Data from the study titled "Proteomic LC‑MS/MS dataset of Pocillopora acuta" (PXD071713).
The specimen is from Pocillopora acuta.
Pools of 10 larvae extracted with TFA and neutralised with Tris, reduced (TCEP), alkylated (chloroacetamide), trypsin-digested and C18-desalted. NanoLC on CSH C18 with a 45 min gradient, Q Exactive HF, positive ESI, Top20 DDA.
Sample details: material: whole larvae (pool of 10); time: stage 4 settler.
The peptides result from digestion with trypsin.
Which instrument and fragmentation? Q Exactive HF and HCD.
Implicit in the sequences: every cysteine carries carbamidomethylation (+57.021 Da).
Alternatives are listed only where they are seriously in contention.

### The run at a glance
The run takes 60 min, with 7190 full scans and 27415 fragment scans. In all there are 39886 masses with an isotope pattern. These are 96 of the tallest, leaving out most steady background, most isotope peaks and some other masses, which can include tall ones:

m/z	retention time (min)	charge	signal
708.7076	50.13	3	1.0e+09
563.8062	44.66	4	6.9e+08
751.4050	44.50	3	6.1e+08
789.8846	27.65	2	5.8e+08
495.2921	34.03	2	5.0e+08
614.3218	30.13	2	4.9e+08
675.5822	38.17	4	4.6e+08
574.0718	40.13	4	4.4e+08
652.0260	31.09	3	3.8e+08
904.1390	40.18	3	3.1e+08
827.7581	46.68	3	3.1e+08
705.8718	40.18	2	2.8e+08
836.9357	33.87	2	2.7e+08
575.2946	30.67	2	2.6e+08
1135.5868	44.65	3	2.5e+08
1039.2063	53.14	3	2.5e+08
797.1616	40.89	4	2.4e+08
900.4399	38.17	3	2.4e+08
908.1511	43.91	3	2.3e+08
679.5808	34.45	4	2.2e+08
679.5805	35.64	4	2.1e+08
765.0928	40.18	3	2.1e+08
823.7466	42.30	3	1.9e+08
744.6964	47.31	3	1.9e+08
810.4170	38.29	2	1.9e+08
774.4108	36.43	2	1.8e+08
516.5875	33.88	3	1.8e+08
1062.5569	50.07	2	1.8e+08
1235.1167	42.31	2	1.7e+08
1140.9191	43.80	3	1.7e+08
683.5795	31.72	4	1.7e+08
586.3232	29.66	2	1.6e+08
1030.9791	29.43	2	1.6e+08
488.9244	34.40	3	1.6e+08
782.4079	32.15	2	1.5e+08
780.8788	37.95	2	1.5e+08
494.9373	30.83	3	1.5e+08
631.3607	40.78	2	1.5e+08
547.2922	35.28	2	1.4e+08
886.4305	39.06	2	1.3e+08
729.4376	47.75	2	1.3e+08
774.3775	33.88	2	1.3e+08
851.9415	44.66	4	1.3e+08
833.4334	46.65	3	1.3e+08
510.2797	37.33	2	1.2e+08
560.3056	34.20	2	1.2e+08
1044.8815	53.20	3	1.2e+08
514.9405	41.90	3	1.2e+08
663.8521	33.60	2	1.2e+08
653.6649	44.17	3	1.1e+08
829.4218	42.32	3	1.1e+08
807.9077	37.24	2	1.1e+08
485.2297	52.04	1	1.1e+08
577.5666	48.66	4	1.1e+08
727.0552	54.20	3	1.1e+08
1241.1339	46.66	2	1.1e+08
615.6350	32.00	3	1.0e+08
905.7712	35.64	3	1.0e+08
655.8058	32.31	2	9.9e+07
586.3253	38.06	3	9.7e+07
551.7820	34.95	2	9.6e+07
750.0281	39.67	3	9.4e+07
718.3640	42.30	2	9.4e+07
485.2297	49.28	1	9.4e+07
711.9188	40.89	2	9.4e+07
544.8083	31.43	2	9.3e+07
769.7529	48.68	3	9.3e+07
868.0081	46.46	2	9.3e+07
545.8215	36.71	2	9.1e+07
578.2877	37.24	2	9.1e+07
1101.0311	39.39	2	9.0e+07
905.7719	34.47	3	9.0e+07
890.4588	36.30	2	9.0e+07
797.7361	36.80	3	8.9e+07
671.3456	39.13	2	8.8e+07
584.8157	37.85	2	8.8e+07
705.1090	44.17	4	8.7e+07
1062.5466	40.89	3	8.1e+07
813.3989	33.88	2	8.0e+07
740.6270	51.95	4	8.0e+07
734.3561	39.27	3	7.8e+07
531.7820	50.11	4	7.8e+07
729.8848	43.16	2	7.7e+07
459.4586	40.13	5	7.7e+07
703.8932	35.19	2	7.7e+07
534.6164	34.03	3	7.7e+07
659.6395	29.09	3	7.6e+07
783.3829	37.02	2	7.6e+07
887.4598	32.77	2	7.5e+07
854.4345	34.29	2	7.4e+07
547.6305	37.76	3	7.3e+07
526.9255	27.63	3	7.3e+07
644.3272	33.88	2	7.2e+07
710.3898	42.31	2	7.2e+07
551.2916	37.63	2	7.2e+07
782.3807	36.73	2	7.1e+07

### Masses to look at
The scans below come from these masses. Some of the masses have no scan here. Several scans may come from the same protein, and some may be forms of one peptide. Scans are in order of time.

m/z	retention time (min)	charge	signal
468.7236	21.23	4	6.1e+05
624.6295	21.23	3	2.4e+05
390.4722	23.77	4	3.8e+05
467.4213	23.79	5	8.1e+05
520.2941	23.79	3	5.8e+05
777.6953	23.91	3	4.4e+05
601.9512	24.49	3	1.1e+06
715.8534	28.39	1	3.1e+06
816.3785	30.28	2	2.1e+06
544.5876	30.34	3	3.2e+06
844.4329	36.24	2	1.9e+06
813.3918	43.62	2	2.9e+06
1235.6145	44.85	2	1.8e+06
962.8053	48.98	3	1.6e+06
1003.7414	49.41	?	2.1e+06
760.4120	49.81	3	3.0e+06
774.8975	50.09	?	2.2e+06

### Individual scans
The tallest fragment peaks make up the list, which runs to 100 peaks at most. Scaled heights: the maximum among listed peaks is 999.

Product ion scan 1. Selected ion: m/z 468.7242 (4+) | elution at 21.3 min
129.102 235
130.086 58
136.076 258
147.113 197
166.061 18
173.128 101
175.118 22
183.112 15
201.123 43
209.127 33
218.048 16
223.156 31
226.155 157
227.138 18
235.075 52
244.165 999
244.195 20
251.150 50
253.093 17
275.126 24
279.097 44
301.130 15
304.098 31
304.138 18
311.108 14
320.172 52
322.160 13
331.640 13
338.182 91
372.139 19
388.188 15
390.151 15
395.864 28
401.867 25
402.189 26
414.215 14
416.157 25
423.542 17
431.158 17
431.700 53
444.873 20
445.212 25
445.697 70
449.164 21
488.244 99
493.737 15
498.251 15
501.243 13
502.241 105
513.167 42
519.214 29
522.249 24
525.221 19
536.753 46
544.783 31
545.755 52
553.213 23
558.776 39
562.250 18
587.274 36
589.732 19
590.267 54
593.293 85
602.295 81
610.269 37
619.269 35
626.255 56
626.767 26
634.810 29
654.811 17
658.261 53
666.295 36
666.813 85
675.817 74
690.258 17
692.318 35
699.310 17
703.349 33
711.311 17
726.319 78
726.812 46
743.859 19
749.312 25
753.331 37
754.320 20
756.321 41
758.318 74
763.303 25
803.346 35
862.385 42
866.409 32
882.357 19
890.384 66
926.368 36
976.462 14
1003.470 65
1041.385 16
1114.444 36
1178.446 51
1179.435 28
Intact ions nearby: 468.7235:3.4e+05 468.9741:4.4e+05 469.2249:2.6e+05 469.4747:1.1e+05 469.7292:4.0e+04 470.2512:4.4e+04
What each peak is:
- 129.102: y1-18
- 130.086: y1-17
- 136.076: Imm-Y
- 147.113: y1
- 173.128: a2
- 183.112: b2-18
- 201.123: b2
- 223.156: internal-LH-28
- 226.155: y2-18
- 227.138: y2-17
- 235.075: internal-SM(ox)
- 244.165: y2
- 251.150: internal-LH
- 253.093: internal-HD
- 275.126: internal-HH
- 279.097: internal-DY
- 301.130: internal-YH
- 311.108: internal-M(ox)Y
- 320.172: internal-SLH-18
- 338.182: internal-SLH
- 390.151: internal-HHD
- 401.867: b10^3+
- 414.215: internal-YHI
- 416.157: internal-HDY
- 501.243: internal-YHIS
- 502.241: b8^2+
- 513.167: internal-SM(ox)YD
- 522.249: y4
- 553.213: internal-HHDY
- 558.776: b9^2+
- 593.293: b10-18^2+
- 602.295: b10^2+
- 666.813: b11-18^2+
- 675.817: b11^2+
- 703.349: b6
- 711.311: y11^2+
- 756.321: y6
- 866.409: b7
- 1003.470: b8
Ranked matches:
1) LSLHHDYHISM(ox)YDPK, probability 99%

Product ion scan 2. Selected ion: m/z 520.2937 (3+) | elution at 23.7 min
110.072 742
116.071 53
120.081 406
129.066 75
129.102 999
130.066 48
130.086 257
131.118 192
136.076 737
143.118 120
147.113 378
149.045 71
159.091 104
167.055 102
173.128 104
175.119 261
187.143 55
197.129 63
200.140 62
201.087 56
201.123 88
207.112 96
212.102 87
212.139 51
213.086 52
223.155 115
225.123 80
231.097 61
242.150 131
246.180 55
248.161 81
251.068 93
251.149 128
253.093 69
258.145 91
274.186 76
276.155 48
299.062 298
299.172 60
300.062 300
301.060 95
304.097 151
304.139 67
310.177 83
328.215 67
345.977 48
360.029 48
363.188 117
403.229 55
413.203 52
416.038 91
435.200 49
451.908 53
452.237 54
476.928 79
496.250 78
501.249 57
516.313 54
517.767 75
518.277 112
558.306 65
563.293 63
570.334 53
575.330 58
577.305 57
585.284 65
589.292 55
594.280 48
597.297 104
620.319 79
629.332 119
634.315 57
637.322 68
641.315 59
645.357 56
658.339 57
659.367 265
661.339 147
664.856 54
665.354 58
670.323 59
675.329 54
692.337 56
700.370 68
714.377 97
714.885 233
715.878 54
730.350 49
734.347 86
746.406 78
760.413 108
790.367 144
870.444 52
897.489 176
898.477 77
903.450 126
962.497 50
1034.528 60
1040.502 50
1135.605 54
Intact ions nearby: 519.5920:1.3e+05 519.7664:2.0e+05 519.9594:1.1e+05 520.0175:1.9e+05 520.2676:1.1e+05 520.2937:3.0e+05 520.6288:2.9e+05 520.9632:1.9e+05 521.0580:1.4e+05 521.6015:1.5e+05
What each peak is:
- 110.072: Imm-H
- 129.102: y1-18
- 130.066: y2-17^2+
- 130.086: y1-17
- 147.113: y1
- 225.123: b2-17
- 242.150: b2
- 258.145: y2-18
- 276.155: y2
- 299.172: b3
- 363.188: y3
- 517.767: y9^2+
- 659.367: y12^2+
- 661.339: y6
- 714.885: y13-17^2+
- 760.413: y7
- 897.489: y8
- 1034.528: y9
Ranked matches:
1) LQGILHHVNALSEK, probability 99%

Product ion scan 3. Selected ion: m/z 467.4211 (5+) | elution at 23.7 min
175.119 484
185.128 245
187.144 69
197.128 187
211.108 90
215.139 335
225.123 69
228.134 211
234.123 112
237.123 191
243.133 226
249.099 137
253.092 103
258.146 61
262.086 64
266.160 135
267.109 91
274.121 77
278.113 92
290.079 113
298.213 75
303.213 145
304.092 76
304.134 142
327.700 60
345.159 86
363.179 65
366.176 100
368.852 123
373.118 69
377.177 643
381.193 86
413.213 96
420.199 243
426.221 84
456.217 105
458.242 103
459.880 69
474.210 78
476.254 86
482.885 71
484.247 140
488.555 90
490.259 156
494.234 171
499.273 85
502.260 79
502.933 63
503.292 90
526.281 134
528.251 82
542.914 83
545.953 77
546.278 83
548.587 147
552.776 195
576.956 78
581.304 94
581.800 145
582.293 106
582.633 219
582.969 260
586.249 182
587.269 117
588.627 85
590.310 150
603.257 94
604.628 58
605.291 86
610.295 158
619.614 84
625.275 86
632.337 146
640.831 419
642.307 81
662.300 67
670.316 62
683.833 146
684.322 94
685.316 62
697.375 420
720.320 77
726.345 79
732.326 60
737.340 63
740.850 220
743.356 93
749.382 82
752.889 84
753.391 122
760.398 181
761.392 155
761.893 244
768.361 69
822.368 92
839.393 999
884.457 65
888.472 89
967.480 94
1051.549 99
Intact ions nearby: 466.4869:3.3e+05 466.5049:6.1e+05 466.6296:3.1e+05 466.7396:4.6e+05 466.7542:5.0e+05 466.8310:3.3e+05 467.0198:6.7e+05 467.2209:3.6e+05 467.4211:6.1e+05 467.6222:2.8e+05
What each peak is:
- 175.119: y1
- 185.128: b2
- 298.213: b3
- 345.159: internal-ALC
- 368.852: y9^3+
- 420.199: y7^2+
- 426.221: y3
- 456.217: y11^3+
- 458.242: b4
- 484.247: y8^2+
- 494.234: y12^3+
- 528.251: internal-FDHK
- 548.587: y13^3+
- 552.776: y9^2+
- 586.249: y4
- 610.295: y10^2+
- 625.275: y15^3+
- 670.316: b6-18
- 683.833: y11^2+
- 685.316: y5
- 732.326: y12-17^2+
- 740.850: y12^2+
- 822.368: y13^2+
- 839.393: y7
- 967.480: y8
Ranked matches:
1) IALCETYNFDHKPGVCNHR isolated at M+2, probability 98%

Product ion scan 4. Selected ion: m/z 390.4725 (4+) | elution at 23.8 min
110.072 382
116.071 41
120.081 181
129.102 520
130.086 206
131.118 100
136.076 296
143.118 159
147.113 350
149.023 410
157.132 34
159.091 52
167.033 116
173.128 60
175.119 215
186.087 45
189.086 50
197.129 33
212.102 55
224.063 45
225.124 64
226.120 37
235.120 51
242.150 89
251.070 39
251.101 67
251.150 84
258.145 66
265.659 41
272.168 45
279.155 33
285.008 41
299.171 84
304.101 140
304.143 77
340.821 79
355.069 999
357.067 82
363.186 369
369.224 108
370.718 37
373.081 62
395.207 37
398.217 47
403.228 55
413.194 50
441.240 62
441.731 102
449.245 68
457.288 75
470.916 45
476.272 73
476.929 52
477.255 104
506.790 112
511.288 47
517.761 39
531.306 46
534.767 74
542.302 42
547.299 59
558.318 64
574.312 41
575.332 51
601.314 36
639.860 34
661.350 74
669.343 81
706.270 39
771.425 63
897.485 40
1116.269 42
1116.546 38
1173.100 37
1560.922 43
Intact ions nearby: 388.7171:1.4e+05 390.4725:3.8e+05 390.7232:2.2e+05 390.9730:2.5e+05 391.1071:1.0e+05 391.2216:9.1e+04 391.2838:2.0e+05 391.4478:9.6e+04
Same neutral mass as scan 2, in a different charge state and at about the same time. Recurring here: scan 2's b2, b3, y1, y3, y6 and y8.
What each peak is:
- 110.072: Imm-H
- 129.102: y1-18
- 130.086: y1-17
- 147.113: y1
- 225.124: b2-17
- 242.150: b2
- 258.145: y2-18
- 299.171: b3
- 363.186: y3
- 449.245: y8^2+
- 476.272: y4
- 506.790: b9^2+
- 542.302: b10^2+
- 547.299: y5
- 574.312: y10^2+
- 661.350: y6
- 897.485: y8
Ranked matches:
1) LQGILHHVNALSEK, probability 99%

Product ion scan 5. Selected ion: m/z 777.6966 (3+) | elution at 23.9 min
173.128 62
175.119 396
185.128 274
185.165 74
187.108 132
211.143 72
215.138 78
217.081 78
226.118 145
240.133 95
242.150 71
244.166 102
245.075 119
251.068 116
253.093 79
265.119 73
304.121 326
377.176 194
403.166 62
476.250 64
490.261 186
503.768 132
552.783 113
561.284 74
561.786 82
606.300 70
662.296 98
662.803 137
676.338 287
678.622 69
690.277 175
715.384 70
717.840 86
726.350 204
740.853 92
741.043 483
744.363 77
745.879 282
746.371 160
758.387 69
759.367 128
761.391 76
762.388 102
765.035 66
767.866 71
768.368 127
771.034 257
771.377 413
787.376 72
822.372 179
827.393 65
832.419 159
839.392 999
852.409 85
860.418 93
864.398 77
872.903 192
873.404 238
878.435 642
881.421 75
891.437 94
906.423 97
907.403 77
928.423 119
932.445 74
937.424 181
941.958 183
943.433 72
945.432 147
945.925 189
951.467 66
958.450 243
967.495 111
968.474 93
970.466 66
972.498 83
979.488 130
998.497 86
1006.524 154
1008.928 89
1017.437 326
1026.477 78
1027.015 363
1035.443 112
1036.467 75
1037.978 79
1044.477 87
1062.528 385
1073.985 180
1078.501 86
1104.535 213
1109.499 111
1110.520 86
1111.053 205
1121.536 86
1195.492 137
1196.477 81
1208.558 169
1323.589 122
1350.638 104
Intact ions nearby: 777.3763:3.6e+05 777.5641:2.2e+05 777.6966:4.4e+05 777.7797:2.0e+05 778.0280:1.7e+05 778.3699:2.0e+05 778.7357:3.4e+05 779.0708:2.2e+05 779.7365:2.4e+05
What each peak is:
- 175.119: y1
- 185.128: b2
- 403.166: internal-LCE
- 552.783: y9^2+
- 740.853: y12^2+
- 822.372: y13^2+
- 839.392: y7
- 864.398: b15-18^2+
- 872.903: y14^2+
- 873.404: b15^2+
- 928.423: y15-18^2+
- 937.424: y15^2+
- 967.495: y8
- 1008.928: y16-17^2+
- 1017.437: y16^2+
- 1073.985: y17^2+
- 1104.535: y9
- 1109.499: y18^2+
Ranked matches:
1) IALCETYNFDHKPGVCNHR, probability 99%

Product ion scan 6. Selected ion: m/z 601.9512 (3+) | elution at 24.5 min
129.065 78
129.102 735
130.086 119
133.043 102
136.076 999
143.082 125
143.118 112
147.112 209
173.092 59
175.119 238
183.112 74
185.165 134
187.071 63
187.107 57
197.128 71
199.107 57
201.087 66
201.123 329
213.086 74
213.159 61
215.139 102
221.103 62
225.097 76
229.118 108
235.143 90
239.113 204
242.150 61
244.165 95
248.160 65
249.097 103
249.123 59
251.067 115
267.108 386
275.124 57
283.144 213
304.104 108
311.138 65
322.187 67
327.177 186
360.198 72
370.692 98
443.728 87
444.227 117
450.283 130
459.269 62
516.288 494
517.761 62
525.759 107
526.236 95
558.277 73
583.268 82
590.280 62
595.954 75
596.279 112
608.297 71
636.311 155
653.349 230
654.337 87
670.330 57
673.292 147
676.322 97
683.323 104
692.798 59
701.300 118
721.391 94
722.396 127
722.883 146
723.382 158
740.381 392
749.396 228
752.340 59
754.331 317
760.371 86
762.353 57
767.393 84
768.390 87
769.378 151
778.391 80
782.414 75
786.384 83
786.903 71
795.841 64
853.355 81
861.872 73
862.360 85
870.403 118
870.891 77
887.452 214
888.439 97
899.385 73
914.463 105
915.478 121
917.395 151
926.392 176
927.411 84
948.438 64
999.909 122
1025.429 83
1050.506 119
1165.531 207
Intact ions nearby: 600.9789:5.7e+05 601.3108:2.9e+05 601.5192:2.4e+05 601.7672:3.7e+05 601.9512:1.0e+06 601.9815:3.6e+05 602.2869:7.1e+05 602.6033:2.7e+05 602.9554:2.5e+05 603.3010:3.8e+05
What each peak is:
- 136.076: Imm-Y
- 173.092: internal-TA
- 175.119: y1
- 183.112: internal-SI-18
- 201.123: internal-SI
- 225.097: internal-SH
- 229.118: internal-ID
- 239.113: a2
- 249.097: b2-18
- 267.108: b2
- 283.144: internal-YF-28
- 311.138: internal-YF
- 327.177: y6^2+
- 360.198: y3
- 370.692: y7^2+
- 444.227: y8^2+
- 459.269: y4
- 516.288: y5
- 525.759: y9^2+
- 526.236: b5
- 583.268: y10^2+
- 595.954: prec-18^3+
- 596.279: prec-17^3+
- 636.311: y6-17
- 653.349: y6
- 673.292: b12^2+
- 683.323: y12^2+
- 740.381: y7
- 754.331: b7
- 760.371: y14-18^2+
- 769.378: y14^2+
- 887.452: y8
- 899.385: b8-18
- 917.395: b8
- 1050.506: y9
- 1165.531: y10
Ranked matches:
1) HETASIDYFSHGVANR, probability 99%

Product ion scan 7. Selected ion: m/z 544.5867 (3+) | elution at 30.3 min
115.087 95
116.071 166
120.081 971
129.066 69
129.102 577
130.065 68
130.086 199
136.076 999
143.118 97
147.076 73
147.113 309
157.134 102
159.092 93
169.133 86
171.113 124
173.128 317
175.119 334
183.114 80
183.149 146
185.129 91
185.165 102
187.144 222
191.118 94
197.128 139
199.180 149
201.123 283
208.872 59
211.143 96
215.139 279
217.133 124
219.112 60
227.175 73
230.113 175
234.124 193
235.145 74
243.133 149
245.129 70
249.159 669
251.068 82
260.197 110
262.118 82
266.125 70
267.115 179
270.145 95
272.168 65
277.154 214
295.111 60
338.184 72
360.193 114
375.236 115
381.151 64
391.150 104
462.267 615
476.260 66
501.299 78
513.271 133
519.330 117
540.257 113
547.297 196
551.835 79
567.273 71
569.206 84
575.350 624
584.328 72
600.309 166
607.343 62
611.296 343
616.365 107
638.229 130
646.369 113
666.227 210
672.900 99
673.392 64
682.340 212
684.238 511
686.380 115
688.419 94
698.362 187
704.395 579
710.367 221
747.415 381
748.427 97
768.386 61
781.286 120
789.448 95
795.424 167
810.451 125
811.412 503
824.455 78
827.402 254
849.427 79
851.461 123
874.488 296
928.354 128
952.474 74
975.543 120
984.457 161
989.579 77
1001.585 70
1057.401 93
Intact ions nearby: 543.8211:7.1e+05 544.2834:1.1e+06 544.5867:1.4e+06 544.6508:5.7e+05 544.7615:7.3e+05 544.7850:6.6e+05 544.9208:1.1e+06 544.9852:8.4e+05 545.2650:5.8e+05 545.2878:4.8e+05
What each peak is:
- 120.081: Imm-F
- 129.066: b2
- 175.119: y1
- 266.125: b3
- 375.236: y3
- 381.151: b4
- 391.150: b8^2+
- 462.267: y4
- 569.206: b6
- 575.350: y5
- 666.227: b7-18
- 684.238: b7
- 686.380: y6-18
- 704.395: y6
- 781.286: b8
- 851.461: y7
- 928.354: b9
- 1057.401: b10
Ranked matches:
1) AGHDMGDPFEISTVR, probability 99%
Looks chimeric with: YLTVAAM(ox)FR, charge 2, m/z 544.28; its peaks: b2 277.154, y4 540.257, y5 611.296, y6 710.367, y7 811.412

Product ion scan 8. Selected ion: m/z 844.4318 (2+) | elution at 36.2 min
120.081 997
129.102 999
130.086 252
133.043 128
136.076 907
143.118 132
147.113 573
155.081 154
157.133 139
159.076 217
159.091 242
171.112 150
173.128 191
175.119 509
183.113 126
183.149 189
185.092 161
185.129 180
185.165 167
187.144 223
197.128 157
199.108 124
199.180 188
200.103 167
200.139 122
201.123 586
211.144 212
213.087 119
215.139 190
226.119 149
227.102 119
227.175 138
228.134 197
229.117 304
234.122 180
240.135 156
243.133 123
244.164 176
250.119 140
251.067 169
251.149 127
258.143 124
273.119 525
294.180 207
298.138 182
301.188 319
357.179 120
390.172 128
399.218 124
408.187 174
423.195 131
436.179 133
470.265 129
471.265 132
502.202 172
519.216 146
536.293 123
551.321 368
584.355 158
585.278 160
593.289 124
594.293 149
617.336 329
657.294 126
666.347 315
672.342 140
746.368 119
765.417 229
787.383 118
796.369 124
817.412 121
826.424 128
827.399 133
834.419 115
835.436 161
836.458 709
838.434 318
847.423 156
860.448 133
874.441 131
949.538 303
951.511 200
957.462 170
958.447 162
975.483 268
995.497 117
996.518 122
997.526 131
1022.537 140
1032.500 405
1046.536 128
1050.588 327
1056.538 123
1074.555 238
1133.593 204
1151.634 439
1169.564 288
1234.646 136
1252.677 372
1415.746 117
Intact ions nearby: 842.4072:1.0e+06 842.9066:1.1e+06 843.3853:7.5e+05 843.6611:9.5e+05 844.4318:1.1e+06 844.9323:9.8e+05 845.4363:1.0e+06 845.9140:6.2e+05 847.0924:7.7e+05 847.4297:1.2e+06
What each peak is:
- 120.081: Imm-F
- 129.102: y1-18
- 130.086: y1-17
- 136.076: Imm-Y
- 147.113: y1
- 159.076: b2
- 240.135: internal-GSL-18
- 258.143: internal-GSL
- 273.119: b3
- 294.180: y2
- 408.187: a4
- 436.179: b4
- 519.216: b5-18
- 551.321: y5
- 666.347: y6
- 765.417: y7
- 835.436: prec-18^2+
- 836.458: y8
- 949.538: y9
- 1050.588: y10
- 1151.634: y11
- 1252.677: y12
- 1415.746: y13
Ranked matches:
1) TGNYTTTIAVDGSLFK, probability 99%

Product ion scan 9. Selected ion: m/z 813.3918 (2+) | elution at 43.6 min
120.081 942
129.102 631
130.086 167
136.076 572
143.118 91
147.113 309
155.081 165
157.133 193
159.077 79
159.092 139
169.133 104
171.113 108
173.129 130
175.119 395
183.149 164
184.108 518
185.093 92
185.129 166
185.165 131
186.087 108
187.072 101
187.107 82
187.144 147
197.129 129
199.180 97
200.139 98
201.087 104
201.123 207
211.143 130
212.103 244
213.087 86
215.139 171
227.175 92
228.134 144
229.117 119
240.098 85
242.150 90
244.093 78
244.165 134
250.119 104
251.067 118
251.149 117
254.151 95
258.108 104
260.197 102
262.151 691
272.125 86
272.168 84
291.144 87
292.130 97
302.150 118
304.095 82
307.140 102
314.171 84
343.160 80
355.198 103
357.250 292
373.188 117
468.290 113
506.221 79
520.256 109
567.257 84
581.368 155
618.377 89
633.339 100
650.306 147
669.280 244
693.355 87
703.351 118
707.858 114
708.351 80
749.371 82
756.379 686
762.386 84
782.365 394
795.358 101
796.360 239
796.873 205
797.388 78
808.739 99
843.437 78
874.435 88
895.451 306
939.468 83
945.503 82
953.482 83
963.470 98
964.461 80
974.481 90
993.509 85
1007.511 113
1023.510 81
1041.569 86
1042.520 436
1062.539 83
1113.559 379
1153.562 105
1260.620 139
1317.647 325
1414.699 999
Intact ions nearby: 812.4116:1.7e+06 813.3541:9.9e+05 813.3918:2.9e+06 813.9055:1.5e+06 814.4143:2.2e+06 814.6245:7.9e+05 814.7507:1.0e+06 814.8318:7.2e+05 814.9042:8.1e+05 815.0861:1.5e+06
What each peak is:
- 120.081: Imm-F
- 136.076: Imm-Y
- 155.081: internal-PG
- 175.119: y1
- 184.108: a2
- 199.180: internal-IL-28
- 212.103: b2
- 227.175: internal-IL
- 262.151: y2
- 291.144: b3-18
- 292.130: b3-17
- 302.150: internal-PGF
- 373.188: internal-PGFA
- 506.221: y4
- 520.256: internal-PGFAF
- 567.257: b6-17
- 633.339: internal-PGFAFI
- 669.280: y5
- 707.858: y12^2+
- 756.379: y13^2+
- 782.365: y6
- 895.451: y7
- 1042.520: y8
- 1113.559: y9
- 1260.620: y10
- 1317.647: y11
- 1414.699: y12
Ranked matches:
1) NPPGFAFILYEDSR, probability 90%

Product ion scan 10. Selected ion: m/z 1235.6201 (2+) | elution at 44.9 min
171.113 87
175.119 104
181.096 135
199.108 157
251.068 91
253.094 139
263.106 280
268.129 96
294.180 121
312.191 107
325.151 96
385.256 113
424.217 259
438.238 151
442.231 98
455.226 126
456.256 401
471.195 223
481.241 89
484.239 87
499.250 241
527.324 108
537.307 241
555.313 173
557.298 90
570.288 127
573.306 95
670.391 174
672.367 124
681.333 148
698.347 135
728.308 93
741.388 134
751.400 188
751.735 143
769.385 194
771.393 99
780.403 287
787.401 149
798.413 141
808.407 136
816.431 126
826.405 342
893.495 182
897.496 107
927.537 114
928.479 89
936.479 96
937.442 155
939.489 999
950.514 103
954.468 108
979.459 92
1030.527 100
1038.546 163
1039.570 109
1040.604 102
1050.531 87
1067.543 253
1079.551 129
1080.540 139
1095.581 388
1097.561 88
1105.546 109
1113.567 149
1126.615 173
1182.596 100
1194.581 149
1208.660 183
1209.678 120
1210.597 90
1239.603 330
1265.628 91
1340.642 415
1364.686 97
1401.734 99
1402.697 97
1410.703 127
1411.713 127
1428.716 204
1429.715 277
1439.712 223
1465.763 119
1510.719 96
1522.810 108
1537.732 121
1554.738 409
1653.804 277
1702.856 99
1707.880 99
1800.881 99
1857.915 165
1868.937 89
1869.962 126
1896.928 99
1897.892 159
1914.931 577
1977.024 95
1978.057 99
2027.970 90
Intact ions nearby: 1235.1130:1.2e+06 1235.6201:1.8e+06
What each peak is: nothing assigned
Ranked matches: no peptide assigned

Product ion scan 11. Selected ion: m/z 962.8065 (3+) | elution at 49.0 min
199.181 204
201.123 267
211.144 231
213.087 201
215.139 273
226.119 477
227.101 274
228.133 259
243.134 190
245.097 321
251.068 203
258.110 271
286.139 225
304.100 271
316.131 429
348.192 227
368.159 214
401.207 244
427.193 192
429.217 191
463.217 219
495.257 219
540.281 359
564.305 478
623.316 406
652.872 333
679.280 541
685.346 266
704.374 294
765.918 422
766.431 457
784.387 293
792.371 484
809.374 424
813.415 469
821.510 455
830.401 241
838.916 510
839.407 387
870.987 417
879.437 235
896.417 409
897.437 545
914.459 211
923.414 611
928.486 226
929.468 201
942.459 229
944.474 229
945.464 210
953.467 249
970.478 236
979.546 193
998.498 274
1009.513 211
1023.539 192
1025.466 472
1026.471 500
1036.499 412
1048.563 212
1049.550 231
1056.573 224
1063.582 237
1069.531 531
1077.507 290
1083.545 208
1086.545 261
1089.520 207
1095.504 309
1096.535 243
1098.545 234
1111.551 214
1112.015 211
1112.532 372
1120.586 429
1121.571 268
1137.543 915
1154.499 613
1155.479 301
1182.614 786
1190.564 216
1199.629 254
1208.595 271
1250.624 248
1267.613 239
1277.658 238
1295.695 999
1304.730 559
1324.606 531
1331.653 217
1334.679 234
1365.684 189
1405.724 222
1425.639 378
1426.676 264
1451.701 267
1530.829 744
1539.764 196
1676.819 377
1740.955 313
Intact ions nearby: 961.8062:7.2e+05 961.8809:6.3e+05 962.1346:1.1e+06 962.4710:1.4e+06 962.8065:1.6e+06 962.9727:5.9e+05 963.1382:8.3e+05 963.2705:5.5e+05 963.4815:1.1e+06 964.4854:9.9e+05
What each peak is:
- 348.192: y4
- 463.217: y5
- 679.280: y7
- 792.371: y8
- 830.401: y16-17^2+
- 838.916: y16^2+
- 923.414: y9
- 1036.499: y10
- 1077.507: b9-18
- 1095.504: b9
- 1137.543: y11
- 1190.564: b10-18
- 1208.595: b10
- 1250.624: y12
- 1451.701: y14
- 1676.819: y16
Ranked matches:
1) YMQETLSEILPQSNITLMLSEDGSGK isolated at M+2, probability 90%

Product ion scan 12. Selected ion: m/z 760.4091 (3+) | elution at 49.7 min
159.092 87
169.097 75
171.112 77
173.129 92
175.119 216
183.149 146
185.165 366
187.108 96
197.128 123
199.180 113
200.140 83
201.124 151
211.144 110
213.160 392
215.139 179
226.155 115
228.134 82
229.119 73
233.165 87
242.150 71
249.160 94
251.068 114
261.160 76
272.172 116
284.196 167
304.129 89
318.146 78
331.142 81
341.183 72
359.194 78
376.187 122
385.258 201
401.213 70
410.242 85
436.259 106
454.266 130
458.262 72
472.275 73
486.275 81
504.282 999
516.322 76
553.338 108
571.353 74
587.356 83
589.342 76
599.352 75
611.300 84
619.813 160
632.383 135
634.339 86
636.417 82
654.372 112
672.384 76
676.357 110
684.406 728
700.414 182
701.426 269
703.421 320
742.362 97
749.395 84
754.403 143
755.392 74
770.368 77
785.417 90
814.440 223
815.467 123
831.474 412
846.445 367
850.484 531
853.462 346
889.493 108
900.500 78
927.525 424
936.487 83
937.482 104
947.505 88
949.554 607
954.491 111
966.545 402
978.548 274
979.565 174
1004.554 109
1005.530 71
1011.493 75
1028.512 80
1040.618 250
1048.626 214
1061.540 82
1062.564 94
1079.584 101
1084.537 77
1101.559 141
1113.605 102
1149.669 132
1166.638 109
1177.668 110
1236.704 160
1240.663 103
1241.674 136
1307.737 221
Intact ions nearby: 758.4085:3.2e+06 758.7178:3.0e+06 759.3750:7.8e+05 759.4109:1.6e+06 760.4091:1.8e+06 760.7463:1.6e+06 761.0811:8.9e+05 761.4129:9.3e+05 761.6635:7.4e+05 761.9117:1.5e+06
What each peak is:
- 171.112: b2
- 200.140: y2-18
- 201.124: y2-17
- 331.142: b3
- 410.242: internal-PKPS
- 516.322: y5
- 587.356: y6
- 684.406: y7
- 754.403: prec-18^3+
- 814.440: y8-17
- 831.474: y8
- 853.462: b8
- 966.545: b9
- 978.548: y9
- 1062.564: y10-17
- 1079.584: y10
- 1113.605: b10
- 1166.638: y11
Ranked matches:
1) LGCPKPSLIFSTFFPALQGAK, probability 90%

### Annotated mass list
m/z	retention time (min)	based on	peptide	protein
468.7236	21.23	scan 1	LSLHHDYHISM(ox)YDPK	Glutamine synthetase (A0A3G7GJU7)
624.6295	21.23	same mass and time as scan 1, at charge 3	LSLHHDYHISM(ox)YDPK	Glutamine synthetase (A0A3G7GJU7)
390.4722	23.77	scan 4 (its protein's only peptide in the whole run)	LQGILHHVNALSEK	Dynactin subunit 2 (A0AAU9WZ33) (rests on one peptide)
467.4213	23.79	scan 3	IALCETYNFDHKPGVCNHR isolated at M+2	Glutamine synthetase (A0A3G7GJU7)
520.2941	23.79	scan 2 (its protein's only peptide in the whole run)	LQGILHHVNALSEK	Dynactin subunit 2 (A0AAU9WZ33) (rests on one peptide)
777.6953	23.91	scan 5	IALCETYNFDHKPGVCNHR	Glutamine synthetase (A0A3G7GJU7)
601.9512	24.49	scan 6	HETASIDYFSHGVANR	Glutamine synthetase (A0A3G7GJU7)
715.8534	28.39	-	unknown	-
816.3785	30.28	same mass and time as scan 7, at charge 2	AGHDMGDPFEISTVR	Cytosol aminopeptidase domain-containing protein (A0A3M6UVX2)
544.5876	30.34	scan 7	AGHDMGDPFEISTVR	Cytosol aminopeptidase domain-containing protein (A0A3M6UVX2)
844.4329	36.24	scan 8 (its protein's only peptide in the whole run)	TGNYTTTIAVDGSLFK	hexokinase (A0A3M6U1H0) (rests on one peptide)
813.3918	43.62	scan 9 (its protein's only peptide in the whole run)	NPPGFAFILYEDSR	Serine/arginine-rich splicing factor 7 (A0A3M6TFI7) (rests on one peptide)
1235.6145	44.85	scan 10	unknown	-
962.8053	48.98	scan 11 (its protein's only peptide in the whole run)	YMQETLSEILPQSNITLMLSEDGSGK isolated at M+2	hexokinase (A0A3M6U1H0) (rests on one peptide)
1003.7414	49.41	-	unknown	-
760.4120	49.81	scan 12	LGCPKPSLIFSTFFPALQGAK	Tryptophan--tRNA ligase, cytoplasmic (A0A3M6UUJ9)
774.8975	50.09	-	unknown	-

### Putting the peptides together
- Scans 1, 3, 5 and 6: 3 peptides of Glutamine synthetase (A0A3G7GJU7, Pocillopora damicornis). These scans cover residues 90-108, 273-287 and 300-315 of its 362 residues.
- Scans 8 and 11: 2 peptides of hexokinase (pdam_00002118, A0A3M6U1H0, Pocillopora damicornis). These scans cover residues 409-424 and 432-457 of its 947 residues.